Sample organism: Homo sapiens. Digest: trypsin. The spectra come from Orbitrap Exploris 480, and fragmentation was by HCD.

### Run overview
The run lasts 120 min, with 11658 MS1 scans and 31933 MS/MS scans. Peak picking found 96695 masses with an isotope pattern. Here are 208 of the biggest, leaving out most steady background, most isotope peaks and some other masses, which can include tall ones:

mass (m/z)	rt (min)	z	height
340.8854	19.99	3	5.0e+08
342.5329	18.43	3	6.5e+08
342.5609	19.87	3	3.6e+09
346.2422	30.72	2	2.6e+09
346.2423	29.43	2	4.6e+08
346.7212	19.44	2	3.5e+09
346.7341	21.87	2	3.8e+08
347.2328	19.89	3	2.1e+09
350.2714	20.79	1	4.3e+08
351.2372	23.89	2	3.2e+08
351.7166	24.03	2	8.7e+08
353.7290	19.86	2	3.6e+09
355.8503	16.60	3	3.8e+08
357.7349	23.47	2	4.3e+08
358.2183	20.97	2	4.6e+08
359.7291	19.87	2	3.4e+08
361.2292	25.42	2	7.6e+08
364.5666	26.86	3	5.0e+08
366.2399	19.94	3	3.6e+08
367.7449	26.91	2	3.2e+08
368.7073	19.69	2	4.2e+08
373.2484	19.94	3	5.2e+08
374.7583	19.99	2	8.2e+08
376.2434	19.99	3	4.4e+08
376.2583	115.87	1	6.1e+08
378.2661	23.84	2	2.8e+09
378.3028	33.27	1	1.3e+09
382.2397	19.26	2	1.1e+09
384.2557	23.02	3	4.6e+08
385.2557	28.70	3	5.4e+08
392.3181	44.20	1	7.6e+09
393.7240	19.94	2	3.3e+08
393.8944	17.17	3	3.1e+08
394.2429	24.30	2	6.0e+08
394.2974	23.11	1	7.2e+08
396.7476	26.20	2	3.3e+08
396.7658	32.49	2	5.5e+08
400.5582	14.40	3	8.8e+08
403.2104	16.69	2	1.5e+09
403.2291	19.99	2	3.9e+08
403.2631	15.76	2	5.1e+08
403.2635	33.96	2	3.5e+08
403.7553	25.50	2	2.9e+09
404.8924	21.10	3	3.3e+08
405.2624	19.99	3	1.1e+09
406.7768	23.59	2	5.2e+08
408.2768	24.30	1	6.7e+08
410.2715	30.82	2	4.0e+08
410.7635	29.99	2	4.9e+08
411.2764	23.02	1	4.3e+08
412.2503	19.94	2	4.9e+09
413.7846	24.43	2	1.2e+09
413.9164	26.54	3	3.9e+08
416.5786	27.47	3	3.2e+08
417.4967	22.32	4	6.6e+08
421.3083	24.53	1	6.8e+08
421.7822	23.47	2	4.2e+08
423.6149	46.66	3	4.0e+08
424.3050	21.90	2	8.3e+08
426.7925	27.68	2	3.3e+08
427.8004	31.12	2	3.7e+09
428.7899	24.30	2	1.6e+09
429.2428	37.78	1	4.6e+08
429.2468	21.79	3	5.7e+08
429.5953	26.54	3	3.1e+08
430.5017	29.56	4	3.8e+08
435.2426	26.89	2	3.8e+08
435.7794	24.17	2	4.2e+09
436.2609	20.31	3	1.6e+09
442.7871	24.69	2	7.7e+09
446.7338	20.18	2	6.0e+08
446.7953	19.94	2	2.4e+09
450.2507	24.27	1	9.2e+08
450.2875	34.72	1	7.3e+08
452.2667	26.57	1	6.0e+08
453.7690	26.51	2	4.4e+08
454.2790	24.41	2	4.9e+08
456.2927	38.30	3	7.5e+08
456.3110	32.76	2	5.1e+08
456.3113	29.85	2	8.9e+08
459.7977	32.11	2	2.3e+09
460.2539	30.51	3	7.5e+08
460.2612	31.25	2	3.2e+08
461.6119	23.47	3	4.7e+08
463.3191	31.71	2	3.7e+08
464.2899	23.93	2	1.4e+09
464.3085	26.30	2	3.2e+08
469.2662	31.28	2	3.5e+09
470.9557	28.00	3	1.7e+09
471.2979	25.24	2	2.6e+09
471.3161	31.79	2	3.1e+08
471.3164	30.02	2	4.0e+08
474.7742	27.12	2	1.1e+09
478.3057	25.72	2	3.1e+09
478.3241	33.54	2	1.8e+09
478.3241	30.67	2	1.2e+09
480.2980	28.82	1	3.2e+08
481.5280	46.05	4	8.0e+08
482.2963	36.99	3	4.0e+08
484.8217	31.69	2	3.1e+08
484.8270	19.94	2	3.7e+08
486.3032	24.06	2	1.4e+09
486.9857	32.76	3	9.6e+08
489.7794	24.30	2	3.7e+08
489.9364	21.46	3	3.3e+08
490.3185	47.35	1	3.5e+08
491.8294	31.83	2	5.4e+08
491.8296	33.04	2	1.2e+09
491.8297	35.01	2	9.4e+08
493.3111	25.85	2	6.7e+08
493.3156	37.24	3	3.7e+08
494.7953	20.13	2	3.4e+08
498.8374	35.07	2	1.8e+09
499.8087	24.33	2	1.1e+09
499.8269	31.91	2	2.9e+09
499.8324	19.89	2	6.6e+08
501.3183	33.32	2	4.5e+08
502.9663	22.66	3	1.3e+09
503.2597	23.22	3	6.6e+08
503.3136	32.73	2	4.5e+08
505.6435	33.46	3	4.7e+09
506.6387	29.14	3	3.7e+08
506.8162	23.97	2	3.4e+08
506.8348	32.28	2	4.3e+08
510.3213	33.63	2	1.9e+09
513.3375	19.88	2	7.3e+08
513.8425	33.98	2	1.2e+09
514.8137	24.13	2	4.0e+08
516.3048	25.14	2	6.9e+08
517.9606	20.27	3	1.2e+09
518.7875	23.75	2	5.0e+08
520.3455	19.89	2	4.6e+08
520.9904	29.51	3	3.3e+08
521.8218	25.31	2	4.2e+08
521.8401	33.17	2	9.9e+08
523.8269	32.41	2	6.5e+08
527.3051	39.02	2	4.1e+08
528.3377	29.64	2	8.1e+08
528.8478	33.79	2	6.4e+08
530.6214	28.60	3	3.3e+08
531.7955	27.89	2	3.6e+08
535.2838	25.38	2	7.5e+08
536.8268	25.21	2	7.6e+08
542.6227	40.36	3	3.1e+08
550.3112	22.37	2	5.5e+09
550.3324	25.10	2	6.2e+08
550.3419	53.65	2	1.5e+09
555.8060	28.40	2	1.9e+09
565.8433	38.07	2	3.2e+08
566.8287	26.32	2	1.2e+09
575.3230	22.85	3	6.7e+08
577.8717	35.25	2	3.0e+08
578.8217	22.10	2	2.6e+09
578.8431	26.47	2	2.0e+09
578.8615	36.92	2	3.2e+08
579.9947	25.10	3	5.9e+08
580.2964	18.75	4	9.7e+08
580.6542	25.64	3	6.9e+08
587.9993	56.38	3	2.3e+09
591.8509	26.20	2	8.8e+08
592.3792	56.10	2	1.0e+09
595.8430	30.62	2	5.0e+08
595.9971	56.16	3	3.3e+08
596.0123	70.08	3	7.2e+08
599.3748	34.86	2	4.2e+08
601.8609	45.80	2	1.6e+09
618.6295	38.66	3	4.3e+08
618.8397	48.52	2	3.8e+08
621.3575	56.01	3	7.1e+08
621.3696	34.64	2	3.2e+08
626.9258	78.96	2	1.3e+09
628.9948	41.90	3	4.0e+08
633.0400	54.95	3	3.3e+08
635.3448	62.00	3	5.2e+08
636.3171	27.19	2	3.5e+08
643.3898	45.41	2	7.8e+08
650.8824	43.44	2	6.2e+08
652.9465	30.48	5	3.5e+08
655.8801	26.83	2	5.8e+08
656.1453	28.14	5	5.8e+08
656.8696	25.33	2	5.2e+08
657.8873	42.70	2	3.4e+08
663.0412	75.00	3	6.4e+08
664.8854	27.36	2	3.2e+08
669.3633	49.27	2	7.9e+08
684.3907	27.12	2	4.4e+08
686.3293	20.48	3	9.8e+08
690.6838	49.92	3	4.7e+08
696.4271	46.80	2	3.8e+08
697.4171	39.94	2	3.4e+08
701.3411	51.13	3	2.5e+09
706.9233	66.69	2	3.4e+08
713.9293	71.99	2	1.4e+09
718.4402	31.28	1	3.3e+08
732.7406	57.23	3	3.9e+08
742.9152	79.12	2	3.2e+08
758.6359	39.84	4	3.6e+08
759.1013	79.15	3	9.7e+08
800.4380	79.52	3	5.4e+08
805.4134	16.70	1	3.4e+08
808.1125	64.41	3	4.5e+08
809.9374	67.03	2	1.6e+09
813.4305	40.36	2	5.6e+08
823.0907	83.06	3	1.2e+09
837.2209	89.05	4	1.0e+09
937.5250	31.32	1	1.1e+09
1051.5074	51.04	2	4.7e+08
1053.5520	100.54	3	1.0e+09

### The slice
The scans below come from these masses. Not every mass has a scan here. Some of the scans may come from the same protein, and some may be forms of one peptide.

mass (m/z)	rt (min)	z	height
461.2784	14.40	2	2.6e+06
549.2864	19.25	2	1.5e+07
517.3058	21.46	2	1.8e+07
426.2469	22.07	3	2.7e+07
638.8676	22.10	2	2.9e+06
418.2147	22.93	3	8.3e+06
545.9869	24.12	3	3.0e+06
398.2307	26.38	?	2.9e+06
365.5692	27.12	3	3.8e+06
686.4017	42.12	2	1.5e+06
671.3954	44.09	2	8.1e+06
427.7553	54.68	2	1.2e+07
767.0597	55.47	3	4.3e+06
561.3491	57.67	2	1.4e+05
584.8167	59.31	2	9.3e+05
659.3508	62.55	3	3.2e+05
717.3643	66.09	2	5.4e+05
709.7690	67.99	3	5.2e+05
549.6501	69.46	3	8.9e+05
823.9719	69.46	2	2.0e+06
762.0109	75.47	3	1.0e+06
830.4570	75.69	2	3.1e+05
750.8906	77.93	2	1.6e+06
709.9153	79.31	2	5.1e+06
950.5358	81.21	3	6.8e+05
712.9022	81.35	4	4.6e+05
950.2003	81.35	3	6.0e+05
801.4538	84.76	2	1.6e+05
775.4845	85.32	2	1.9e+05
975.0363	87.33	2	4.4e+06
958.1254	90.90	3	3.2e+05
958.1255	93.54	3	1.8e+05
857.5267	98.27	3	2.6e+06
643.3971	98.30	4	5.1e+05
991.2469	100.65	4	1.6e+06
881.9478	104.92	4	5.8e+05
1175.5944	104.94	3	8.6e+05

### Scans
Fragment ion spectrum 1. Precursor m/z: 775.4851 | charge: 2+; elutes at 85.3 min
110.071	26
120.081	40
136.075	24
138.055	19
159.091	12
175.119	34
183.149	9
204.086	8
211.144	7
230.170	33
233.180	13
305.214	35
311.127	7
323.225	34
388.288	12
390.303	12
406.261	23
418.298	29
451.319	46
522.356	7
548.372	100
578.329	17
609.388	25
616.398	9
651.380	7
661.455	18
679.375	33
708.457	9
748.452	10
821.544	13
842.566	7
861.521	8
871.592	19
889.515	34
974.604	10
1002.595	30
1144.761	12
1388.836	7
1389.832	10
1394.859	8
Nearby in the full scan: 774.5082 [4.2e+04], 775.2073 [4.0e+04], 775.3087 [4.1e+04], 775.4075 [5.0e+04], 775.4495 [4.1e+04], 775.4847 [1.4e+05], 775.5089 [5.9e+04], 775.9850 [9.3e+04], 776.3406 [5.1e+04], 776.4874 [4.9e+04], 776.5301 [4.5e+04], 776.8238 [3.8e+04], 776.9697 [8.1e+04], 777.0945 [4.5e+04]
Candidates:
- [+304.2071]-LC[+57.0215]TPLLPK[+304.2071]	99%
What each peak is:
110.071	26	none
120.081	40	none
136.075	24	none
138.055	19	none
159.091	12	none
175.119	34	none
183.149	9	int. PL-CO
204.086	8	none
211.144	7	int. PL
230.170	33	none
233.180	13	none
305.214	35	tag ion
311.127	7	none
323.225	34	none
388.288	12	none
390.303	12	a1
406.261	23	none
418.298	29	b1
451.319	46	y1
522.356	7	none
548.372	100	y2
578.329	17	b2
609.388	25	none
616.398	9	none
651.380	7	a3
661.455	18	y3
679.375	33	b3
708.457	9	none
748.452	10	none
821.544	13	none
842.566	7	none
861.521	8	a5
871.592	19	y5
889.515	34	b5
974.604	10	a6
1002.595	30	b6
1144.761	12	none
1388.836	7	none
1389.832	10	none
1394.859	8	none

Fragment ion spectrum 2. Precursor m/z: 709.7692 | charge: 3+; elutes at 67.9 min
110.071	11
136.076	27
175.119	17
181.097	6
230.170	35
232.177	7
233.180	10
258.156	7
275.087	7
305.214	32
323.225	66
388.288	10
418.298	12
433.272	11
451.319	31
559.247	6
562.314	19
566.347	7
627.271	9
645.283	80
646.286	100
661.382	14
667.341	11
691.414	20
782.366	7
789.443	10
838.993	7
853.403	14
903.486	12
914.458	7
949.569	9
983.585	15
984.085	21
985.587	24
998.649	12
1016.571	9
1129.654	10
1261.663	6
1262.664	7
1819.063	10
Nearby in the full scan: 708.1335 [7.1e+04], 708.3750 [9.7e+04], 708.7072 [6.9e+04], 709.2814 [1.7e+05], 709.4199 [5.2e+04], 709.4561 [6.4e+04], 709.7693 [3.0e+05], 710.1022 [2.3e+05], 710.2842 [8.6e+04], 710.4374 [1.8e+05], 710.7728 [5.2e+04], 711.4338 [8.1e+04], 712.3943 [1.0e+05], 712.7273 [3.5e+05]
Candidates:
- [+304.2071]-QEVQNLIK[+304.2071]DK[+304.2071]	99%
What each peak is:
110.071	11	none
136.076	27	none
175.119	17	none
181.097	6	none
230.170	35	none
232.177	7	none
233.180	10	none
258.156	7	none
275.087	7	none
305.214	32	tag ion
323.225	66	none
388.288	10	none
418.298	12	none
433.272	11	b1
451.319	31	y1
559.247	6	none
562.314	19	b2
566.347	7	y2
627.271	9	none
645.283	80	none
646.286	100	none
661.382	14	b3
667.341	11	none
691.414	20	none
782.366	7	none
789.443	10	b4
838.993	7	b9++
853.403	14	none
903.486	12	b5
914.458	7	none
949.569	9	none
983.585	15	none
984.085	21	none
985.587	24	none
998.649	12	y3
1016.571	9	b6
1129.654	10	b7
1261.663	6	none
1262.664	7	none
1819.063	10	none

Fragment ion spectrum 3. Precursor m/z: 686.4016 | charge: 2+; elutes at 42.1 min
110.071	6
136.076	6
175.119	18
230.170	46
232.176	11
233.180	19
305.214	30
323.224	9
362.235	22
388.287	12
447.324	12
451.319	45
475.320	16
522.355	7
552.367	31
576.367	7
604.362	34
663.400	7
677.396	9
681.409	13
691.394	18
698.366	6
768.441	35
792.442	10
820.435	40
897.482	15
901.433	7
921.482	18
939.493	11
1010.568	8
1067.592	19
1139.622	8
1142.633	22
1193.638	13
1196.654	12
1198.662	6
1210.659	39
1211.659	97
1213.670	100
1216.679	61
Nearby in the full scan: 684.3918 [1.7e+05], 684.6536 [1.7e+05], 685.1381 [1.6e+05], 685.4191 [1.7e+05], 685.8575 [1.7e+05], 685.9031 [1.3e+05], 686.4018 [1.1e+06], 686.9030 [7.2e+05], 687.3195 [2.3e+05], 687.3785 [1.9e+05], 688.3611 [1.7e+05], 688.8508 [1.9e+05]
Candidates:
- [+304.2071]-GLESQ[+0.9840]TK[+304.2071]	99%
What each peak is:
110.071	6	none
136.076	6	none
175.119	18	none
230.170	46	none
232.176	11	none
233.180	19	none
305.214	30	tag ion
323.224	9	none
362.235	22	b1
388.287	12	none
447.324	12	a2
451.319	45	y1
475.320	16	b2
522.355	7	none
552.367	31	y2
576.367	7	a3
604.362	34	b3
663.400	7	y3-H2O
677.396	9	precursor-H2O++
681.409	13	y3
691.394	18	b4
698.366	6	none
768.441	35	y4
792.442	10	a5
820.435	40	b5
897.482	15	y5
901.433	7	none
921.482	18	b6
939.493	11	none
1010.568	8	y6
1067.592	19	none
1139.622	8	none
1142.633	22	none
1193.638	13	none
1196.654	12	none
1198.662	6	none
1210.659	39	none
1211.659	97	none
1213.670	100	none
1216.679	61	none

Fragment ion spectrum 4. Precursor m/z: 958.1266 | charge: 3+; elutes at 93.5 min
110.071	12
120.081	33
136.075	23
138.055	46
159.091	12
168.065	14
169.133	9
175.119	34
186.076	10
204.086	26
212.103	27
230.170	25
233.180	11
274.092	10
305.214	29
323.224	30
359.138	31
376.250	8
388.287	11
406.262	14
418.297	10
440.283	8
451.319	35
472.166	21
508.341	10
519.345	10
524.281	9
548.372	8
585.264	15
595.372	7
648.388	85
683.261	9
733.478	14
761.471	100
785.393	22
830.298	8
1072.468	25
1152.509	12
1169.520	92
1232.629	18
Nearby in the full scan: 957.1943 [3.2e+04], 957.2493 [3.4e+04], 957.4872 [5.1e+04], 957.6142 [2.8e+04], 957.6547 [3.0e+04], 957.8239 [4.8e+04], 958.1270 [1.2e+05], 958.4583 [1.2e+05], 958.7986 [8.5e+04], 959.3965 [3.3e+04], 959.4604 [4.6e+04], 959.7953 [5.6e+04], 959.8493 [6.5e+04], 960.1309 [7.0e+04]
Candidates:
- [+304.2071]-TLEIPGN[+0.9840]SDPNM[+15.9949]IPDGDFNSYVR	50%
- [+304.2071]-TLEIPGN[+0.9840]SDP[+15.9949]NMIPDGDFNSYVR	20%
- [+304.2071]-TLEIP[+15.9949]GN[+0.9840]SDPNMIPDGDFNSYVR	10%
The peaks do not settle the modification site.
What each peak is under the best match:
110.071	12	none
120.081	33	imm. F
136.075	23	imm. Y
138.055	46	none
159.091	12	none
168.065	14	none
169.133	9	none
175.119	34	y1
186.076	10	none
204.086	26	none
212.103	27	int. PN
230.170	25	none
233.180	11	none
274.092	10	none
305.214	29	tag ion
323.224	30	none
359.138	31	int. PNM[+15.9949]
376.250	8	none
388.287	11	none
406.262	14	b1
418.297	10	none
440.283	8	none
451.319	35	none
472.166	21	int. PGN[+0.9840]SD
508.341	10	none
519.345	10	b2
524.281	9	y4
548.372	8	none
585.264	15	y10++
595.372	7	none
648.388	85	b3
683.261	9	none
733.478	14	a4
761.471	100	b4
785.393	22	y6
830.298	8	none
1072.468	25	y9
1152.509	12	none
1169.520	92	y10
1232.629	18	b9

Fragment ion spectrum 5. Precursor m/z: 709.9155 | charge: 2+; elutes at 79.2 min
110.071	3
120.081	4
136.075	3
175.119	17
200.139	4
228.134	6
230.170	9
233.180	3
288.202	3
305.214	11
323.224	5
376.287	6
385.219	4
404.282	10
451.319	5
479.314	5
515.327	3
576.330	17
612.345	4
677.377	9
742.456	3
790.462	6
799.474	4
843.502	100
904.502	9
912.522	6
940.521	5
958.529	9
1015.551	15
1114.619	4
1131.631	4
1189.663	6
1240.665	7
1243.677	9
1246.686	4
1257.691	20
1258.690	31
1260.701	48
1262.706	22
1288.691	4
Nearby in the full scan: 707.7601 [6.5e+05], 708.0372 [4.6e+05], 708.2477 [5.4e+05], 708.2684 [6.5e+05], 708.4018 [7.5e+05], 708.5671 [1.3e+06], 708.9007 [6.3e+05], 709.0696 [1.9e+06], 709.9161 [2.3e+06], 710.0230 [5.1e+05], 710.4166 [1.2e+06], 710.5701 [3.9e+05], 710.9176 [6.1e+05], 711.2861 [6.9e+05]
Candidates:
- [+304.2071]-VGDTLNLNLR	99%
What each peak is:
110.071	3	none
120.081	4	none
136.075	3	none
175.119	17	y1
200.139	4	int. LN-CO
228.134	6	int. LN
230.170	9	none
233.180	3	none
288.202	3	y2
305.214	11	tag ion
323.224	5	none
376.287	6	a1
385.219	4	y3-NH3
404.282	10	b1
451.319	5	none
479.314	5	none
515.327	3	y4
576.330	17	b3
612.345	4	y5-NH3
677.377	9	b4
742.456	3	y6
790.462	6	b5
799.474	4	none
843.502	100	y7
904.502	9	b6
912.522	6	none
940.521	5	y8-H2O
958.529	9	y8
1015.551	15	y9
1114.619	4	none
1131.631	4	b8
1189.663	6	none
1240.665	7	none
1243.677	9	none
1246.686	4	none
1257.691	20	none
1258.690	31	none
1260.701	48	none
1262.706	22	none
1288.691	4	none

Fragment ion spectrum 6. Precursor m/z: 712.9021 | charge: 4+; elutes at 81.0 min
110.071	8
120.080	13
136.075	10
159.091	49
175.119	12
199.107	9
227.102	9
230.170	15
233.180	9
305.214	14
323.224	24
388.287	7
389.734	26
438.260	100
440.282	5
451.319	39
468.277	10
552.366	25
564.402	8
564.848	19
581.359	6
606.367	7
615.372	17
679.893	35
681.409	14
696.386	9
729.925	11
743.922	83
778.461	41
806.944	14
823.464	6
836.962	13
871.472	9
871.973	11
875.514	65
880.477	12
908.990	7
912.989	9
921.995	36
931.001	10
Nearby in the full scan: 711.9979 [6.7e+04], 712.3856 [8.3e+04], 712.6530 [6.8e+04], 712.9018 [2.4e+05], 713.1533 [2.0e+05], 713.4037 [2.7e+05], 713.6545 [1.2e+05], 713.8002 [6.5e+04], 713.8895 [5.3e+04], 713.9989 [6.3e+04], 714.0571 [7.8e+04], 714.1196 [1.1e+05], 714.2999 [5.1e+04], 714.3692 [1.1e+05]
Candidates:
- [+304.2071]-YLDK[+304.2071]TEQWSTLPPETK[+304.2071]	99%
What each peak is:
110.071	8	none
120.080	13	none
136.075	10	imm. Y
159.091	49	imm. W
175.119	12	none
199.107	9	int. PE-CO
227.102	9	int. PE
230.170	15	none
233.180	9	none
305.214	14	tag ion
323.224	24	none
388.287	7	none
389.734	26	y4++
438.260	100	y5++
440.282	5	a1
451.319	39	y1
468.277	10	b1
552.366	25	y2
564.402	8	none
564.848	19	b4++
581.359	6	b2
606.367	7	b5-H2O++
615.372	17	b5++
679.893	35	b6++
681.409	14	y3
696.386	9	b3
729.925	11	none
743.922	83	b7++
778.461	41	y4
806.944	14	none
823.464	6	none
836.962	13	b8++
871.472	9	b9-H2O++
871.973	11	b9-H2O++ isotope
875.514	65	y5
880.477	12	b9++
908.990	7	none
912.989	9	none
921.995	36	b10-H2O++
931.001	10	b10++

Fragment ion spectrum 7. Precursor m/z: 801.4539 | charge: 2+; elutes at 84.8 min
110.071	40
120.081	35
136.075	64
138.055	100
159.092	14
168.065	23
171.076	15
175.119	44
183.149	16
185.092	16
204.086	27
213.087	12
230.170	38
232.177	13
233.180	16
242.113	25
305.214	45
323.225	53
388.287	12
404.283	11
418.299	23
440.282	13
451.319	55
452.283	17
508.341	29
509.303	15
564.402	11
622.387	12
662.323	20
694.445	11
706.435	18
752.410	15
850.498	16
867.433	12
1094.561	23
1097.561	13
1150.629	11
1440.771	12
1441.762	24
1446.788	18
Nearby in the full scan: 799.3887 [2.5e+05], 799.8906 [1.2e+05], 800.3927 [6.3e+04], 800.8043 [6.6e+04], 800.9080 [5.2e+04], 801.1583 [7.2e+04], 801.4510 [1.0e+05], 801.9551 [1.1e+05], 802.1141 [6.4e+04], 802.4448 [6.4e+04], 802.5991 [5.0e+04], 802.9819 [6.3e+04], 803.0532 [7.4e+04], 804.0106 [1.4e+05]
Candidates:
- [+304.2071]-FGLLDEDGK[+304.2071]	99%
What each peak is:
110.071	40	none
120.081	35	imm. F
136.075	64	none
138.055	100	none
159.092	14	none
168.065	23	none
171.076	15	none
175.119	44	none
183.149	16	none
185.092	16	none
204.086	27	none
213.087	12	none
230.170	38	none
232.177	13	none
233.180	16	none
242.113	25	none
305.214	45	tag ion
323.225	53	none
388.287	12	none
404.283	11	none
418.299	23	none
440.282	13	none
451.319	55	y1
452.283	17	b1
508.341	29	y2
509.303	15	b2
564.402	11	none
622.387	12	b3
662.323	20	none
694.445	11	none
706.435	18	none
752.410	15	y4
850.498	16	b5
867.433	12	y5
1094.561	23	b7
1097.561	13	none
1150.629	11	y8
1440.771	12	none
1441.762	24	none
1446.788	18	none

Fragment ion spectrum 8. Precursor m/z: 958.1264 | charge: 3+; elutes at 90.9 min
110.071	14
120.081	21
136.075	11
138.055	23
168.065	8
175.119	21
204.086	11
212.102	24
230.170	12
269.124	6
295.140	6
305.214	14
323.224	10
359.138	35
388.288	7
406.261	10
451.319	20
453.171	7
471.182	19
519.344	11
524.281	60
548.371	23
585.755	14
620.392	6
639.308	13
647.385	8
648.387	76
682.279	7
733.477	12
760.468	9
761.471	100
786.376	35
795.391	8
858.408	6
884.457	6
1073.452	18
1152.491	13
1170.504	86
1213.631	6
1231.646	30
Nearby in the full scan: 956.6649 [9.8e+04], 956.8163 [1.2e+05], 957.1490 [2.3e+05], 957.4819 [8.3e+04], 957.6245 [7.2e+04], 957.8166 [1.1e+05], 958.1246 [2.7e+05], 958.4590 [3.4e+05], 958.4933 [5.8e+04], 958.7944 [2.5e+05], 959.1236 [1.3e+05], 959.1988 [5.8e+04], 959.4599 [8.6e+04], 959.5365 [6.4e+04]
Candidates:
- [+304.2071]-TLEIPGNSDPNM[+15.9949]IPDGDFN[+0.9840]SYVR	75%
- [+304.2071]-TLEIPGNSDP[+15.9949]NMIPDGDFN[+0.9840]SYVR	20%
The peaks do not settle the modification site.
What each peak is under the best match:
110.071	14	none
120.081	21	imm. F
136.075	11	imm. Y
138.055	23	none
168.065	8	none
175.119	21	y1
204.086	11	none
212.102	24	int. PN
230.170	12	none
269.124	6	int. PGN
295.140	6	none
305.214	14	tag ion
323.224	10	none
359.138	35	int. PNM[+15.9949]
388.288	7	none
406.261	10	b1
451.319	20	none
453.171	7	none
471.182	19	int. PGNSD
519.344	11	b2
524.281	60	y4
548.371	23	none
585.755	14	y10++
620.392	6	a3
639.308	13	y5
647.385	8	none
648.387	76	b3
682.279	7	none
733.477	12	a4
760.468	9	none
761.471	100	b4
786.376	35	y6
795.391	8	none
858.408	6	none
884.457	6	none
1073.452	18	y9
1152.491	13	y10-H2O
1170.504	86	y10
1213.631	6	b9-H2O
1231.646	30	b9

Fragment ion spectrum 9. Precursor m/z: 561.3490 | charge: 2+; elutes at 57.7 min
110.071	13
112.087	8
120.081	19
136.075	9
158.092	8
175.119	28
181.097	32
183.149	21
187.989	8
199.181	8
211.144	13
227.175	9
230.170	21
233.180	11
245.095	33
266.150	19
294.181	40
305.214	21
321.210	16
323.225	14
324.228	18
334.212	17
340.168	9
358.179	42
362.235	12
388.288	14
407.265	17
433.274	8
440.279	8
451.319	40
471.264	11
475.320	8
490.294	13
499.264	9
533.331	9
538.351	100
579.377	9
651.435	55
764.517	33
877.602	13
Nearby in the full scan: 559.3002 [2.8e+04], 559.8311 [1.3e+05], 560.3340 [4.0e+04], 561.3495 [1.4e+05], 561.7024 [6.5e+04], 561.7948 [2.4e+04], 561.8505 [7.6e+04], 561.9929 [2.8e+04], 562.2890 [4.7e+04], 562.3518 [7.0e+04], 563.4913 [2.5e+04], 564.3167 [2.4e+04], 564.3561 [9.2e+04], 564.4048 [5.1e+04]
Candidates:
- M[+15.9949]PILISK[+304.2071]	85%
- MP[+15.9949]ILISK[+304.2071]	10%
The peaks do not settle the modification site.
What each peak is under the best match:
110.071	13	none
112.087	8	none
120.081	19	none
136.075	9	none
158.092	8	none
175.119	28	none
181.097	32	b2-CH4SO
183.149	21	int. PI-CO
187.989	8	none
199.181	8	int. IL-CO
211.144	13	int. PI
227.175	9	int. IL
230.170	21	none
233.180	11	none
245.095	33	b2
266.150	19	none
294.181	40	b3-CH4SO
305.214	21	tag ion
321.210	16	none
323.225	14	none
324.228	18	int. PIL
334.212	17	none
340.168	9	b3-H2O
358.179	42	b3
362.235	12	none
388.288	14	none
407.265	17	b4-CH4SO
433.274	8	none
440.279	8	none
451.319	40	y1
471.264	11	b4
475.320	8	none
490.294	13	none
499.264	9	none
533.331	9	none
538.351	100	y2
579.377	9	none
651.435	55	y3
764.517	33	y4
877.602	13	y5

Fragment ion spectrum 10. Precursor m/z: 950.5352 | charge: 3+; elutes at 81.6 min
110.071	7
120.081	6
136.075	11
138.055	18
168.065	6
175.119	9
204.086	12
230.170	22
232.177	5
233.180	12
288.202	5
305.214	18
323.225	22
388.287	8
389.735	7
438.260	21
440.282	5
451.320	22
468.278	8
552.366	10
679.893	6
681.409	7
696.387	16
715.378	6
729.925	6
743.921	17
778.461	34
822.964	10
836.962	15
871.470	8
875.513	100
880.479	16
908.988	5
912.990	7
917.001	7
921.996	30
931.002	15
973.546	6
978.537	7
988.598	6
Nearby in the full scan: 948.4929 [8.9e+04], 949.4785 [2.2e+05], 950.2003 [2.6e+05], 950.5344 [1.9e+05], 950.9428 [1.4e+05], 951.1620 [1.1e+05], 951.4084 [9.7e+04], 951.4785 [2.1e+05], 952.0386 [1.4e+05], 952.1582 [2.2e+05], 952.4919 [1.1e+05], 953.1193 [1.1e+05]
Candidates:
- [+304.2071]-YLDK[+304.2071]TEQWSTLPPETK[+304.2071] selected as M+1	99%
What each peak is:
110.071	7	none
120.081	6	none
136.075	11	imm. Y
138.055	18	none
168.065	6	none
175.119	9	none
204.086	12	none
230.170	22	none
232.177	5	none
233.180	12	none
288.202	5	none
305.214	18	tag ion
323.225	22	none
388.287	8	none
389.735	7	y4++
438.260	21	y5++
440.282	5	a1
451.320	22	y1
468.278	8	b1
552.366	10	y2
679.893	6	b6++
681.409	7	y3
696.387	16	b3
715.378	6	none
729.925	6	none
743.921	17	b7++
778.461	34	y4
822.964	10	none
836.962	15	b8++
871.470	8	b9-H2O++
875.513	100	y5
880.479	16	b9++
908.988	5	none
912.990	7	none
917.001	7	none
921.996	30	b10-H2O++
931.002	15	b10++
973.546	6	none
978.537	7	b11-H2O++
988.598	6	y6

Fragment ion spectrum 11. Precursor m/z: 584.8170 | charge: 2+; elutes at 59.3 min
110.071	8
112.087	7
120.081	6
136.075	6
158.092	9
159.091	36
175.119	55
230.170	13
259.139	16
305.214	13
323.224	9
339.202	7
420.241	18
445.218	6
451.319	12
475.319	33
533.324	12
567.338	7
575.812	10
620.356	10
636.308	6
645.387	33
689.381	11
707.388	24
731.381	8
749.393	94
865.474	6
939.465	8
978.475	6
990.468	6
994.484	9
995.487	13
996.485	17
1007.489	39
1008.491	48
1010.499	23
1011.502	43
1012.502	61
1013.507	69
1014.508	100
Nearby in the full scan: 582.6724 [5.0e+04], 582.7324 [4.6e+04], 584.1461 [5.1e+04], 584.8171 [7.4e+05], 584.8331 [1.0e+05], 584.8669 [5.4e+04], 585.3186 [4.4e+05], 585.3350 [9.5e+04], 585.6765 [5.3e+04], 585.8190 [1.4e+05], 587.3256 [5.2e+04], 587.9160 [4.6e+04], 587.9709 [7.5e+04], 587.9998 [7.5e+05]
Candidates:
- [+304.2071]-DLSSWTR	98%
What each peak is:
110.071	8	none
112.087	7	imm. R-NH3
120.081	6	none
136.075	6	none
158.092	9	y1-NH3
159.091	36	imm. W
175.119	55	y1
230.170	13	none
259.139	16	y2-NH3
305.214	13	tag ion
323.224	9	none
339.202	7	none
420.241	18	b1
445.218	6	y3-NH3
451.319	12	none
475.319	33	none
533.324	12	b2
567.338	7	none
575.812	10	precursor-H2O++
620.356	10	b3
636.308	6	y5
645.387	33	none
689.381	11	b4-H2O
707.388	24	b4
731.381	8	y6-H2O
749.393	94	y6
865.474	6	none
939.465	8	none
978.475	6	none
990.468	6	none
994.484	9	none
995.487	13	none
996.485	17	none
1007.489	39	none
1008.491	48	none
1010.499	23	none
1011.502	43	none
1012.502	61	none
1013.507	69	none
1014.508	100	none

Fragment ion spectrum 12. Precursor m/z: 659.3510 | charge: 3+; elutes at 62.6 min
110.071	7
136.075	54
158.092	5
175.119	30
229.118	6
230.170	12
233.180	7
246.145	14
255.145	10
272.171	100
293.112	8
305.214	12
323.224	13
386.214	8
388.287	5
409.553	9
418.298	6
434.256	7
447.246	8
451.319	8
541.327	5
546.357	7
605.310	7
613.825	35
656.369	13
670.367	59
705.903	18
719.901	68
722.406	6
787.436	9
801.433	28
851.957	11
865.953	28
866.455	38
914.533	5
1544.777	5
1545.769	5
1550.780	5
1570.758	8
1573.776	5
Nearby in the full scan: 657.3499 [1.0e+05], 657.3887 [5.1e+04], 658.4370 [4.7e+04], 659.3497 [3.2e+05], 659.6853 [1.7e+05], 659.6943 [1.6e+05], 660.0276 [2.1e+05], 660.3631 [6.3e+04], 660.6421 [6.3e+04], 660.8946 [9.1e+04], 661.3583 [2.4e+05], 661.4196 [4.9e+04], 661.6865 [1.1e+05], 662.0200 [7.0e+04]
Candidates:
- [+304.2071]-EGAIHREELVYELN	90%
What each peak is:
110.071	7	imm. H
136.075	54	imm. Y
158.092	5	none
175.119	30	none
229.118	6	y2-NH3
230.170	12	none
233.180	7	none
246.145	14	y2
255.145	10	none
272.171	100	none
293.112	8	int. YE
305.214	12	tag ion
323.224	13	none
386.214	8	none
388.287	5	none
409.553	9	none
418.298	6	none
434.256	7	b1
447.246	8	none
451.319	8	none
541.327	5	none
546.357	7	none
605.310	7	b8-NH3++
613.825	35	b8++
656.369	13	none
670.367	59	b9++
705.903	18	none
719.901	68	b10++
722.406	6	none
787.436	9	none
801.433	28	b11++
851.957	11	none
865.953	28	b12++
866.455	38	b12++ isotope
914.533	5	none
1544.777	5	none
1545.769	5	none
1550.780	5	none
1570.758	8	none
1573.776	5	none

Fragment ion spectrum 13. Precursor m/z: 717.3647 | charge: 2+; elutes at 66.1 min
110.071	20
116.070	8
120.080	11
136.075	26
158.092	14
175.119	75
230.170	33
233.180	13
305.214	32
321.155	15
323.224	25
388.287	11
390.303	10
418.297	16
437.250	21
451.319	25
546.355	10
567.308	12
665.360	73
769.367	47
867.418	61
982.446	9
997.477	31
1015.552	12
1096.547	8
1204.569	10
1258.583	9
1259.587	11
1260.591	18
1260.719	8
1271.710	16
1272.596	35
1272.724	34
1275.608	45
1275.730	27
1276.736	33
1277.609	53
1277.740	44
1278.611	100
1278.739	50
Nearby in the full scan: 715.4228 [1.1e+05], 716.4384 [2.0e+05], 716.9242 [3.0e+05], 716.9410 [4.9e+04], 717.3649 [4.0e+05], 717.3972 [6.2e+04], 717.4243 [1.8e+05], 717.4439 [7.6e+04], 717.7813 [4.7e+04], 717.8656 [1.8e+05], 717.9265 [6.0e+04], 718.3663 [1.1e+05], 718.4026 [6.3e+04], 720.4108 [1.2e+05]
Candidates:
- [+304.2071]-FDSDVEVYR	99%
What each peak is:
110.071	20	none
116.070	8	none
120.080	11	imm. F
136.075	26	imm. Y
158.092	14	y1-NH3
175.119	75	y1
230.170	33	none
233.180	13	none
305.214	32	tag ion
321.155	15	y2-NH3
323.224	25	none
388.287	11	none
390.303	10	none
418.297	16	none
437.250	21	y3
451.319	25	none
546.355	10	none
567.308	12	b2
665.360	73	y5
769.367	47	b4
867.418	61	y7
982.446	9	y8
997.477	31	b6
1015.552	12	none
1096.547	8	b7
1204.569	10	none
1258.583	9	none
1259.587	11	none
1260.591	18	none
1260.719	8	none
1271.710	16	none
1272.596	35	none
1272.724	34	none
1275.608	45	none
1275.730	27	none
1276.736	33	none
1277.609	53	none
1277.740	44	none
1278.611	100	none
1278.739	50	none

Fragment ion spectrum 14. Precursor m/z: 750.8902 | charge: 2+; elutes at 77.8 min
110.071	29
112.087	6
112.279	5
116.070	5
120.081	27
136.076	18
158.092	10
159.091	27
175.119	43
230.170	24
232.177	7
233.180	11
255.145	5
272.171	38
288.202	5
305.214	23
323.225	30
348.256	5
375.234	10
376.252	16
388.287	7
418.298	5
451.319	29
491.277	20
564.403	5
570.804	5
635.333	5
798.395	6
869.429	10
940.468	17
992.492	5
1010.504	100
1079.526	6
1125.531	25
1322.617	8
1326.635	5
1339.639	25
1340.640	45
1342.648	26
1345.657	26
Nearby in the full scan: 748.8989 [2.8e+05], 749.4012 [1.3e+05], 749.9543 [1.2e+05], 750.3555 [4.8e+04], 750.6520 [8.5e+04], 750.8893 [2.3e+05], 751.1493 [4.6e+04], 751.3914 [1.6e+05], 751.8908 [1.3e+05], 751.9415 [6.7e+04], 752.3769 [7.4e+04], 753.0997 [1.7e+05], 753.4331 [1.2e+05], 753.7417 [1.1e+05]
Candidates:
- [+304.2071]-ADGSYAAWLSR	98%
What each peak is:
110.071	29	none
112.087	6	imm. R-NH3
112.279	5	none
116.070	5	none
120.081	27	none
136.076	18	imm. Y
158.092	10	y1-NH3
159.091	27	imm. W
175.119	43	y1
230.170	24	none
232.177	7	none
233.180	11	none
255.145	5	none
272.171	38	none
288.202	5	none
305.214	23	tag ion
323.225	30	none
348.256	5	a1
375.234	10	y3
376.252	16	b1
388.287	7	none
418.298	5	none
451.319	29	none
491.277	20	b2
564.403	5	none
570.804	5	none
635.333	5	b4
798.395	6	b5
869.429	10	b6
940.468	17	b7
992.492	5	y9-H2O
1010.504	100	y9
1079.526	6	none
1125.531	25	y10
1322.617	8	none
1326.635	5	none
1339.639	25	none
1340.640	45	none
1342.648	26	none
1345.657	26	none

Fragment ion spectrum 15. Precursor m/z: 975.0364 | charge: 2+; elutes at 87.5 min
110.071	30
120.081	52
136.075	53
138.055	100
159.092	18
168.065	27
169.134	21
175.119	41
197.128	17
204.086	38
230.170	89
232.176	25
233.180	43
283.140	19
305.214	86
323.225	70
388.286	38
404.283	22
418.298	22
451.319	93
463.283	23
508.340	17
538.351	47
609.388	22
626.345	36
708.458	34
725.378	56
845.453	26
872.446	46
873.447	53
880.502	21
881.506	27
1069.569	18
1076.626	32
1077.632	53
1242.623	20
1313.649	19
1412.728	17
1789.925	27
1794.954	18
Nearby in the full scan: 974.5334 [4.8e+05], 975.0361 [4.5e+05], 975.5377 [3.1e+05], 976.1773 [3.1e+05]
Candidates:
- [+304.2071]-GSFEFPVGDAVSK[+304.2071] selected as M+1	98%
What each peak is:
110.071	30	none
120.081	52	imm. F
136.075	53	none
138.055	100	none
159.092	18	none
168.065	27	none
169.134	21	none
175.119	41	none
197.128	17	none
204.086	38	none
230.170	89	none
232.176	25	none
233.180	43	none
283.140	19	none
305.214	86	tag ion
323.225	70	none
388.286	38	none
404.283	22	none
418.298	22	none
451.319	93	y1
463.283	23	none
508.340	17	none
538.351	47	y2
609.388	22	none
626.345	36	none
708.458	34	y4
725.378	56	b4
845.453	26	none
872.446	46	b5
873.447	53	b5 isotope
880.502	21	y6
881.506	27	y6 isotope
1069.569	18	none
1076.626	32	y8
1077.632	53	y8 isotope
1242.623	20	none
1313.649	19	none
1412.728	17	none
1789.925	27	none
1794.954	18	none

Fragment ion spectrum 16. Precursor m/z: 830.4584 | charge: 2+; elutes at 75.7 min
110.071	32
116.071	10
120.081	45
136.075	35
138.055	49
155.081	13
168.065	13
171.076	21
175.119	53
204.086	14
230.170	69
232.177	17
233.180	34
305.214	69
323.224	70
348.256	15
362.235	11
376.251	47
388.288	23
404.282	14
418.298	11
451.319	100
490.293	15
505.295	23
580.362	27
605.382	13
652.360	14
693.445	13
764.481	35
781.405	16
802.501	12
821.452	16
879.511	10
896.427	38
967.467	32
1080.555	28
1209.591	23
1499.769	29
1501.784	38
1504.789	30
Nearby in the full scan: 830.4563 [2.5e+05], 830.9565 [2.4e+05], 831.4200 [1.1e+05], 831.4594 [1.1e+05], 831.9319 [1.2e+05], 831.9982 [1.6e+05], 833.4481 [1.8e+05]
Candidates:
- [+304.2071]-AEFQ[+0.9840]DALEK[+304.2071]	99%
What each peak is:
110.071	32	none
116.071	10	none
120.081	45	imm. F
136.075	35	none
138.055	49	none
155.081	13	none
168.065	13	none
171.076	21	none
175.119	53	none
204.086	14	none
230.170	69	none
232.177	17	none
233.180	34	none
305.214	69	tag ion
323.224	70	none
348.256	15	a1
362.235	11	none
376.251	47	b1
388.288	23	none
404.282	14	none
418.298	11	none
451.319	100	y1
490.293	15	none
505.295	23	b2
580.362	27	y2
605.382	13	none
652.360	14	b3
693.445	13	y3
764.481	35	y4
781.405	16	b4
802.501	12	none
821.452	16	precursor-H2O++
879.511	10	y5
896.427	38	b5
967.467	32	b6
1080.555	28	b7
1209.591	23	b8
1499.769	29	none
1501.784	38	none
1504.789	30	none

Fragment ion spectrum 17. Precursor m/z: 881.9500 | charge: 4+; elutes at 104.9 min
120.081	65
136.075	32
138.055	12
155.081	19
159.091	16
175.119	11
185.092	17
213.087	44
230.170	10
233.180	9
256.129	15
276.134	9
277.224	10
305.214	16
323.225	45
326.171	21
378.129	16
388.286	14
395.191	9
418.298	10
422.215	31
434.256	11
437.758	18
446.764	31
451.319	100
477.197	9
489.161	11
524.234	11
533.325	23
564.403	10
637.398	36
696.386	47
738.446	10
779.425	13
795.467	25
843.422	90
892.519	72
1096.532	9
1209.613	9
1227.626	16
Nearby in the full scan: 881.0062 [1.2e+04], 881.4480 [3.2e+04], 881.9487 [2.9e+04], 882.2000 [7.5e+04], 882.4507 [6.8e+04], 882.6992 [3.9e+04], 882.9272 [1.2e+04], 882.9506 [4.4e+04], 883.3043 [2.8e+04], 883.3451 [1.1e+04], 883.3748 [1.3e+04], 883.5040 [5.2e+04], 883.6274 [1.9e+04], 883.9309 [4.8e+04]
Candidates:
- [+304.2071]-EVYM[+15.9949]PSSIFQDDFVIPDISEPGTWK[+304.2071]	90%
What each peak is:
120.081	65	imm. F
136.075	32	imm. Y
138.055	12	none
155.081	19	int. PG
159.091	16	imm. W
175.119	11	none
185.092	17	int. PS
213.087	44	int. PD
230.170	10	none
233.180	9	none
256.129	15	int. PGT
276.134	9	int. FQ
277.224	10	none
305.214	16	tag ion
323.225	45	none
326.171	21	int. IPD
378.129	16	int. DDF
388.286	14	none
395.191	9	none
418.298	10	none
422.215	31	none
434.256	11	b1
437.758	18	y5-H2O++
446.764	31	y5++
451.319	100	y1
477.197	9	int. DDFV
489.161	11	none
524.234	11	none
533.325	23	b2
564.403	10	none
637.398	36	y2
696.386	47	b3
738.446	10	y3
779.425	13	b4-CH4SO
795.467	25	y4
843.422	90	b4
892.519	72	y5
1096.532	9	b7-H2O
1209.613	9	b8-H2O
1227.626	16	b8

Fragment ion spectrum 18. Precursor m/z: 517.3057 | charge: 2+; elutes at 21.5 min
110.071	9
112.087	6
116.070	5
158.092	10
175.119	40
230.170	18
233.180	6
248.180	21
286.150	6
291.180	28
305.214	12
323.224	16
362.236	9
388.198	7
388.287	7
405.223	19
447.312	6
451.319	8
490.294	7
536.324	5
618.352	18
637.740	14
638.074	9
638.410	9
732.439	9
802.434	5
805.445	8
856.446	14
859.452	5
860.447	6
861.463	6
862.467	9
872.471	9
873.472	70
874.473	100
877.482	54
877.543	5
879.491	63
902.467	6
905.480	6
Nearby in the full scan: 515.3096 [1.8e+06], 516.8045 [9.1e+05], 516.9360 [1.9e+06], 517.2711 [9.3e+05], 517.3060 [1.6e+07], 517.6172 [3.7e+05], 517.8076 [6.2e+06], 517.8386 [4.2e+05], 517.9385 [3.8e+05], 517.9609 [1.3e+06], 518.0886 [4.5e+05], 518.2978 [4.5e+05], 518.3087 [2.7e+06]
Candidates:
- [+304.2071]-GQAGLQR	90%
What each peak is:
110.071	9	none
112.087	6	imm. R-NH3
116.070	5	none
158.092	10	y1-NH3
175.119	40	y1
230.170	18	none
233.180	6	none
248.180	21	none
286.150	6	y2-NH3
291.180	28	none
305.214	12	tag ion
323.224	16	none
362.236	9	b1
388.198	7	none
388.287	7	none
405.223	19	none
447.312	6	none
451.319	8	none
490.294	7	b2
536.324	5	none
618.352	18	b4
637.740	14	none
638.074	9	none
638.410	9	none
732.439	9	none
802.434	5	none
805.445	8	none
856.446	14	none
859.452	5	none
860.447	6	none
861.463	6	none
862.467	9	none
872.471	9	none
873.472	70	none
874.473	100	none
877.482	54	none
877.543	5	none
879.491	63	none
902.467	6	none
905.480	6	none

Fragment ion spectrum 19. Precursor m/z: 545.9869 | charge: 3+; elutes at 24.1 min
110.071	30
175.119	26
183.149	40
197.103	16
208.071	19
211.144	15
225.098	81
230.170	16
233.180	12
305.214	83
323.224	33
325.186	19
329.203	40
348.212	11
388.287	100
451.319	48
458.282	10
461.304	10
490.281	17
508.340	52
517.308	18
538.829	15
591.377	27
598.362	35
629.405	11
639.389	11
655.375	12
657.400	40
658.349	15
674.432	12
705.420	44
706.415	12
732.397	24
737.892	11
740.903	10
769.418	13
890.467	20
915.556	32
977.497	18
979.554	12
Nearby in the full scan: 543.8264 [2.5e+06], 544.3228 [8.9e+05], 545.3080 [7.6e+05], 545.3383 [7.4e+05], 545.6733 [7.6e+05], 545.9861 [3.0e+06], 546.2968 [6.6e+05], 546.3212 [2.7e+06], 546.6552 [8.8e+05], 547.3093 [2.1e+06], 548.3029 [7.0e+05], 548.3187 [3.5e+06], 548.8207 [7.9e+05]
Candidates:
- SHK[+304.2071]PLNM[+15.9949]GK[+304.2071]	99%
What each peak is:
110.071	30	imm. H
175.119	26	none
183.149	40	none
197.103	16	a2
208.071	19	none
211.144	15	none
225.098	81	b2
230.170	16	none
233.180	12	none
305.214	83	tag ion
323.224	33	none
325.186	19	int. PLN
329.203	40	b3++
348.212	11	none
388.287	100	none
451.319	48	y1
458.282	10	y6-CH4SO++
461.304	10	none
490.281	17	y6++
508.340	52	y2
517.308	18	none
538.829	15	none
591.377	27	y3-CH4SO
598.362	35	none
629.405	11	a3
639.389	11	b3-H2O
655.375	12	y3
657.400	40	b3
658.349	15	none
674.432	12	none
705.420	44	y4-CH4SO
706.415	12	none
732.397	24	none
737.892	11	none
740.903	10	none
769.418	13	y4
890.467	20	none
915.556	32	y6-CH4SO
977.497	18	none
979.554	12	y6

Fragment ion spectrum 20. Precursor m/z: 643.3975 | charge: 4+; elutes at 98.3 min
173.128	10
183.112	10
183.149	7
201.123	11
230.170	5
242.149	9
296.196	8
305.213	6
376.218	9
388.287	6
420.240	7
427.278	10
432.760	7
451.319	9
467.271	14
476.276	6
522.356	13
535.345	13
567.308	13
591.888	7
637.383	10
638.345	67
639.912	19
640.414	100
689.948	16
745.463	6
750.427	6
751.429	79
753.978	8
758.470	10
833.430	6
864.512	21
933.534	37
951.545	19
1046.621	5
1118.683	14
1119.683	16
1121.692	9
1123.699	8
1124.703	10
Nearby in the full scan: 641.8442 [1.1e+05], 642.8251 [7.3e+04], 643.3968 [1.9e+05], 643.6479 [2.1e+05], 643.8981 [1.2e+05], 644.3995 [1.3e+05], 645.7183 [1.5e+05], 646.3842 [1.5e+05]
Candidates:
- [+304.2071]-DFALLSLQVPLK[+304.2071]DAK[+304.2071]	99%
What each peak is:
173.128	10	int. LS-CO
183.112	10	int. LS-H2O
183.149	7	none
201.123	11	int. LS
230.170	5	none
242.149	9	int. LQ
296.196	8	none
305.213	6	tag ion
376.218	9	none
388.287	6	none
420.240	7	b1
427.278	10	y6+++
432.760	7	none
451.319	9	y1
467.271	14	none
476.276	6	none
522.356	13	y2
535.345	13	y4++
567.308	13	b2
591.888	7	y5++
637.383	10	y3
638.345	67	b3
639.912	19	none
640.414	100	y6++
689.948	16	y7++
745.463	6	y8-NH3++
750.427	6	none
751.429	79	b4
753.978	8	y8++
758.470	10	int. PLK[+304.2071]D
833.430	6	none
864.512	21	b5
933.534	37	b6-H2O
951.545	19	b6
1046.621	5	b7-H2O
1118.683	14	none
1119.683	16	none
1121.692	9	none
1123.699	8	none
1124.703	10	none

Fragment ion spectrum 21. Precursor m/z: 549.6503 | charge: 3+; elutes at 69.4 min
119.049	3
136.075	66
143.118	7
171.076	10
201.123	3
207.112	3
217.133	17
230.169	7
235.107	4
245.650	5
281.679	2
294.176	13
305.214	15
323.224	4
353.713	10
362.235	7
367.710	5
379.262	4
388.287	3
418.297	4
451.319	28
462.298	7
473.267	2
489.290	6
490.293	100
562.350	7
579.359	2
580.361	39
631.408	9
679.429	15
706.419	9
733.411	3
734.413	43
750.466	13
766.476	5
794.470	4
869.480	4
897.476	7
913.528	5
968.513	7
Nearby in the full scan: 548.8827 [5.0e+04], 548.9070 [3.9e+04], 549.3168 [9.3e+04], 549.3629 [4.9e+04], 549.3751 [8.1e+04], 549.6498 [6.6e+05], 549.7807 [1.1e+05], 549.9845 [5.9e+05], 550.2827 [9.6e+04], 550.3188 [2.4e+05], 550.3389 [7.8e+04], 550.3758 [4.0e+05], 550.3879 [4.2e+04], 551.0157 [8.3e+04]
Candidates:
- [+304.2071]-GQPFYAVEK[+304.2071]	99%
What each peak is:
119.049	3	none
136.075	66	imm. Y
143.118	7	none
171.076	10	none
201.123	3	none
207.112	3	int. YA-CO
217.133	17	none
230.169	7	none
235.107	4	int. YA
245.650	5	none
281.679	2	y2-H2O++
294.176	13	none
305.214	15	tag ion
323.224	4	none
353.713	10	none
362.235	7	b1
367.710	5	none
379.262	4	none
388.287	3	none
418.297	4	none
451.319	28	y1
462.298	7	a2
473.267	2	b2-NH3
489.290	6	none
490.293	100	b2
562.350	7	y2-H2O
579.359	2	none
580.361	39	y2
631.408	9	none
679.429	15	y3
706.419	9	a4
733.411	3	none
734.413	43	b4
750.466	13	y4
766.476	5	none
794.470	4	none
869.480	4	a5
897.476	7	b5
913.528	5	y5
968.513	7	b6

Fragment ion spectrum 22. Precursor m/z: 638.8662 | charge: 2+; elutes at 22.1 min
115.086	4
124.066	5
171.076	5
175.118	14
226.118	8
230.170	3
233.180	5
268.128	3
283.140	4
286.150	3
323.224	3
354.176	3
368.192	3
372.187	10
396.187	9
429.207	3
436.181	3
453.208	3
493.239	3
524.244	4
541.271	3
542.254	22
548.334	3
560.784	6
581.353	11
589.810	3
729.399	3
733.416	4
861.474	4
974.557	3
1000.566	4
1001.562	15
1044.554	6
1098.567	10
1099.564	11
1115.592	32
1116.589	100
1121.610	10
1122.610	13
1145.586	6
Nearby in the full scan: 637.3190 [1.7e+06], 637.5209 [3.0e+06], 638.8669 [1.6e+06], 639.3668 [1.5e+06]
Against scan 18, this peptide measures about 243.12 Da heavier. The peaks in common include scan 18's y1. Moved by the same mass: scan 18's b2 to 733.42 (b4 here), b4 to 861.47 (b6 here).
Candidates:
- DK[+304.2071]GQAGLQR	90%
What each peak is:
115.086	4	none
124.066	5	none
171.076	5	none
175.118	14	y1
226.118	8	none
230.170	3	none
233.180	5	none
268.128	3	none
283.140	4	none
286.150	3	y2-NH3
323.224	3	none
354.176	3	none
368.192	3	none
372.187	10	none
396.187	9	none
429.207	3	none
436.181	3	none
453.208	3	none
493.239	3	none
524.244	4	none
541.271	3	none
542.254	22	none
548.334	3	b2
560.784	6	none
581.353	11	y8++
589.810	3	none
729.399	3	y7
733.416	4	b4
861.474	4	b6
974.557	3	b7
1000.566	4	none
1001.562	15	none
1044.554	6	none
1098.567	10	none
1099.564	11	none
1115.592	32	none
1116.589	100	none
1121.610	10	none
1122.610	13	none
1145.586	6	none

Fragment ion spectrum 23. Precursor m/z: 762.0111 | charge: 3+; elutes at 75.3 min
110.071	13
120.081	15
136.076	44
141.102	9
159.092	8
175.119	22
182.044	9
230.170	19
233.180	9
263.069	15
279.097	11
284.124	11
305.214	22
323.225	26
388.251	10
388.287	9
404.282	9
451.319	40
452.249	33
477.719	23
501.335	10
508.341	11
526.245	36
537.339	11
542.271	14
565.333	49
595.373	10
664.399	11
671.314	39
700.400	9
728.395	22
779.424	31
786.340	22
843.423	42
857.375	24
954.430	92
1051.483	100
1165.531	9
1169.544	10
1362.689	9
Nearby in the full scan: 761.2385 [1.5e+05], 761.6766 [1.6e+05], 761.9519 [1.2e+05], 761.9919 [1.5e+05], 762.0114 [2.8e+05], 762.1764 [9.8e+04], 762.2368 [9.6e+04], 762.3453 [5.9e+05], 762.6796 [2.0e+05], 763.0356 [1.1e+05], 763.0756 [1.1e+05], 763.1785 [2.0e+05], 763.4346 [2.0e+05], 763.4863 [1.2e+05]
Candidates:
- [+304.2071]-M[+15.9949]LYDM[+15.9949]ENPPADEYFGR	99%
What each peak is:
110.071	13	none
120.081	15	imm. F
136.076	44	imm. Y
141.102	9	none
159.092	8	none
175.119	22	y1
182.044	9	none
230.170	19	none
233.180	9	none
263.069	15	int. DM[+15.9949]
279.097	11	int. YD
284.124	11	int. PAD
305.214	22	tag ion
323.225	26	none
388.251	10	none
388.287	9	none
404.282	9	none
451.319	40	none
452.249	33	b1
477.719	23	y8++
501.335	10	b2-CH4SO
508.341	11	none
526.245	36	y9++
537.339	11	a2
542.271	14	y4
565.333	49	b2
595.373	10	none
664.399	11	b3-CH4SO
671.314	39	y5
700.400	9	a3
728.395	22	b3
779.424	31	b4-CH4SO
786.340	22	y6
843.423	42	b4
857.375	24	y7
954.430	92	y8
1051.483	100	y9
1165.531	9	y10
1169.544	10	b7-CH4SO
1362.689	9	none

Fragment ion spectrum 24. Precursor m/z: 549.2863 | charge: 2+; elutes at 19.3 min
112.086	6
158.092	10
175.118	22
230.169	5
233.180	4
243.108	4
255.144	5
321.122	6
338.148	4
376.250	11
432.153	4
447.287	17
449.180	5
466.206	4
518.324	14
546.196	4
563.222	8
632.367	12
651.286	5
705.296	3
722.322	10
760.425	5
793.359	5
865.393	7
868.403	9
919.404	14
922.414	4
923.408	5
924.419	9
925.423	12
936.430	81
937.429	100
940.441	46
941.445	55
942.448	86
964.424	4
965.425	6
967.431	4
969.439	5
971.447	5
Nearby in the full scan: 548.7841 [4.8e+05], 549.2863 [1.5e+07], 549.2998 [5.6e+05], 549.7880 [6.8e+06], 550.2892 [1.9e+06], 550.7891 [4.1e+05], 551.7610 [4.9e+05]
Candidates:
- [+304.2071]-AAANQM[+31.9898]R	90%
What each peak is:
112.086	6	imm. R-NH3
158.092	10	y1-NH3
175.118	22	y1
230.169	5	none
233.180	4	none
243.108	4	none
255.144	5	none
321.122	6	y2-NH3
338.148	4	y2
376.250	11	b1
432.153	4	none
447.287	17	b2
449.180	5	y3-NH3
466.206	4	y3
518.324	14	b3
546.196	4	none
563.222	8	y4-NH3
632.367	12	b4
651.286	5	y5
705.296	3	y6-NH3
722.322	10	y6
760.425	5	b5
793.359	5	none
865.393	7	none
868.403	9	none
919.404	14	none
922.414	4	none
923.408	5	none
924.419	9	none
925.423	12	none
936.430	81	none
937.429	100	none
940.441	46	none
941.445	55	none
942.448	86	none
964.424	4	none
965.425	6	none
967.431	4	none
969.439	5	none
971.447	5	none

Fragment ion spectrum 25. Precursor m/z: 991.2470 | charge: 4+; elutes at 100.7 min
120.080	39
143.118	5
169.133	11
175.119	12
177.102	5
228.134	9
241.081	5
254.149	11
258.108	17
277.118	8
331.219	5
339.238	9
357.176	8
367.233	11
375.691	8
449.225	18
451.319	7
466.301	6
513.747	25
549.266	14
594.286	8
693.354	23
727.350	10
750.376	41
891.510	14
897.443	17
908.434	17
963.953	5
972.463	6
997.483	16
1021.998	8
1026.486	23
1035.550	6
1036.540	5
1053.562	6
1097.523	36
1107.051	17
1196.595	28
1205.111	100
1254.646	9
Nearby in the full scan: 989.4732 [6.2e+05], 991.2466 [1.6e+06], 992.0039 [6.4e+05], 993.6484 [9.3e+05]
Candidates:
- [+304.2071]-EC[+57.0215]VGFEAVQEVPVGLVQPASATLYDYYNPERR selected as M+1	99%
What each peak is:
120.080	39	imm. F
143.118	5	none
169.133	11	none
175.119	12	y1
177.102	5	none
228.134	9	int. VQ
241.081	5	none
254.149	11	int. PVG
258.108	17	int. QE
277.118	8	int. FE
331.219	5	y2
339.238	9	none
357.176	8	int. VQE
367.233	11	int. PVGL
375.691	8	none
449.225	18	none
451.319	7	none
466.301	6	int. PVGLV
513.747	25	none
549.266	14	none
594.286	8	b2
693.354	23	b3
727.350	10	none
750.376	41	b4
891.510	14	none
897.443	17	b5
908.434	17	y15++
963.953	5	y16-NH3++
972.463	6	y16++
997.483	16	y7
1021.998	8	y17++
1026.486	23	b6
1035.550	6	none
1036.540	5	none
1053.562	6	none
1097.523	36	b7
1107.051	17	y19++
1196.595	28	b8
1205.111	100	y21++
1254.646	9	y22++

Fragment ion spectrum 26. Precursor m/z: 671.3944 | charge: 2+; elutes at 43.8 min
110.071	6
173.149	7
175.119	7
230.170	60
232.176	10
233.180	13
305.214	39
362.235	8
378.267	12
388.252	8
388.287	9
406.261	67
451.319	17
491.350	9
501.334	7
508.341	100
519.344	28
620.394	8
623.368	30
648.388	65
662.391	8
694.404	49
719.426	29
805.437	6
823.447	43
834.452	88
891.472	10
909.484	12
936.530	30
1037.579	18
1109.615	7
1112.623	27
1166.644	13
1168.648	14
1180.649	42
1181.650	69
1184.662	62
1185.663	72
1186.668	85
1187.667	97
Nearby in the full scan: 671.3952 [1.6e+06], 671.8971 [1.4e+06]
Candidates:
- [+304.2071]-TIEAN[+0.9840]GK[+304.2071]	99%
What each peak is:
110.071	6	none
173.149	7	none
175.119	7	none
230.170	60	none
232.176	10	none
233.180	13	none
305.214	39	tag ion
362.235	8	none
378.267	12	a1
388.252	8	none
388.287	9	none
406.261	67	b1
451.319	17	y1
491.350	9	a2
501.334	7	b2-H2O
508.341	100	y2
519.344	28	b2
620.394	8	a3
623.368	30	y3
648.388	65	b3
662.391	8	precursor-H2O++
694.404	49	y4
719.426	29	b4
805.437	6	y5-H2O
823.447	43	y5
834.452	88	b5
891.472	10	b6
909.484	12	none
936.530	30	y6
1037.579	18	none
1109.615	7	none
1112.623	27	none
1166.644	13	none
1168.648	14	none
1180.649	42	none
1181.650	69	none
1184.662	62	none
1185.663	72	none
1186.668	85	none
1187.667	97	none

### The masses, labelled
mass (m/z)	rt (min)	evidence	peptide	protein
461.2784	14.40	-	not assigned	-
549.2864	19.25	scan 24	[+304.2071]-AAANQM[+31.9898]R	C4A (or a close relative)
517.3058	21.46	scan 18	[+304.2071]-GQAGLQR	C4A (or a close relative)
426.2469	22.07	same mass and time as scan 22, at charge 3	DK[+304.2071]GQAGLQR	C4A (or a close relative)
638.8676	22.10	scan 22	DK[+304.2071]GQAGLQR	C4A (or a close relative)
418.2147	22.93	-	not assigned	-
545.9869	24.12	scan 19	SHK[+304.2071]PLNM[+15.9949]GK[+304.2071]	C4A (or a close relative)
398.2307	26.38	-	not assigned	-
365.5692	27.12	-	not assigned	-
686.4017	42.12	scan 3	[+304.2071]-GLESQ[+0.9840]TK[+304.2071]	C4A (or a close relative)
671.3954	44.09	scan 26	[+304.2071]-TIEAN[+0.9840]GK[+304.2071]	DPYSL3
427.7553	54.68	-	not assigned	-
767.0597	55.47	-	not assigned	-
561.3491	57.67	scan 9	M[+15.9949]PILISK[+304.2071] (site uncertain)	SNTB2 (or a close relative)
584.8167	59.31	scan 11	[+304.2071]-DLSSWTR	SNTB2
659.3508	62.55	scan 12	[+304.2071]-EGAIHREELVYELN	C4A (or a close relative)
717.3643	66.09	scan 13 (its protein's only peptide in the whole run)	[+304.2071]-FDSDVEVYR	HLA-DQB1 (rests on one peptide)
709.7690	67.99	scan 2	[+304.2071]-QEVQNLIK[+304.2071]DK[+304.2071]	DPYSL3
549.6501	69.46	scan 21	[+304.2071]-GQPFYAVEK[+304.2071]	LPP
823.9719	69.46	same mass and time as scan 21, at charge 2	[+304.2071]-GQPFYAVEK[+304.2071]	LPP
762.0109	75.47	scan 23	[+304.2071]-M[+15.9949]LYDM[+15.9949]ENPPADEYFGR	LPP
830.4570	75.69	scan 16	[+304.2071]-AEFQ[+0.9840]DALEK[+304.2071]	C4A (or a close relative)
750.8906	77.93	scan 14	[+304.2071]-ADGSYAAWLSR	C4A (or a close relative)
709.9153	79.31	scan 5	[+304.2071]-VGDTLNLNLR	C4A (or a close relative)
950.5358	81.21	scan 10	[+304.2071]-YLDK[+304.2071]TEQWSTLPPETK[+304.2071] selected as M+1	C4A (or a close relative)
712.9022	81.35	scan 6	[+304.2071]-YLDK[+304.2071]TEQWSTLPPETK[+304.2071]	C4A (or a close relative)
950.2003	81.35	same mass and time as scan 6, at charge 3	[+304.2071]-YLDK[+304.2071]TEQWSTLPPETK[+304.2071]	C4A (or a close relative)
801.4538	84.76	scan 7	[+304.2071]-FGLLDEDGK[+304.2071]	C4A (or a close relative)
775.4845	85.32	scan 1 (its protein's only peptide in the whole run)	[+304.2071]-LC[+57.0215]TPLLPK[+304.2071]	CFP (rests on one peptide)
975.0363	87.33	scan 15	[+304.2071]-GSFEFPVGDAVSK[+304.2071] selected as M+1	C4A (or a close relative)
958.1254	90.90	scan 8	[+304.2071]-TLEIPGNSDPNM[+15.9949]IPDGDFN[+0.9840]SYVR (site uncertain)	C4A (or a close relative)
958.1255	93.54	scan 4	[+304.2071]-TLEIPGN[+0.9840]SDPNM[+15.9949]IPDGDFNSYVR (uncertain)	C4A (or a close relative), if the peptide is right
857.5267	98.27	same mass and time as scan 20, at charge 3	[+304.2071]-DFALLSLQVPLK[+304.2071]DAK[+304.2071]	C4A (or a close relative)
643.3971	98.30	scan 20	[+304.2071]-DFALLSLQVPLK[+304.2071]DAK[+304.2071]	C4A (or a close relative)
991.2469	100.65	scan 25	[+304.2071]-EC[+57.0215]VGFEAVQEVPVGLVQPASATLYDYYNPERR selected as M+1	C4A (or a close relative)
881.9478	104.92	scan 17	[+304.2071]-EVYM[+15.9949]PSSIFQDDFVIPDISEPGTWK[+304.2071]	C4A (or a close relative)
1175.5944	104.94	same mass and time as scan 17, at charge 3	[+304.2071]-EVYM[+15.9949]PSSIFQDDFVIPDISEPGTWK[+304.2071]	C4A (or a close relative)

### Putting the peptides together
- Scans 2 and 26: 2 peptides of Dihydropyrimidinase-related protein 3 (DPYSL3, Q14195). These scans cover residues 57-63 and 150-159 of its 570 residues.
- Scans 3, 5, 6, 7, 8, 10, 12, 14, 15, 16, 17, 18, 19, 20, 22, 24 and 25: 16 peptides of Complement C4-A (C4A, P0C0L4). These scans cover residues 81-95, 190-214, 284-292, 298-304, 317-325, 485-494, 615-623, 748-756, 917-929, 936-949, 957-979, 1027-1042, 1062-1072, 1534-1565 and 1659-1665 of its 1744 residues. Each could also come from a close relative. Scan 4 may belong here too.
- Scans 9 and 11: 2 peptides of Beta-2-syntrophin (SNTB2, Q13425). These scans cover residues 138-144 and 424-430 of its 540 residues. 1 of the peptides could also come from a close relative.
- Scans 21 and 23: 2 peptides of Lipoma-preferred partner (LPP, Q93052). These scans cover residues 400-415 and 453-461 of its 612 residues.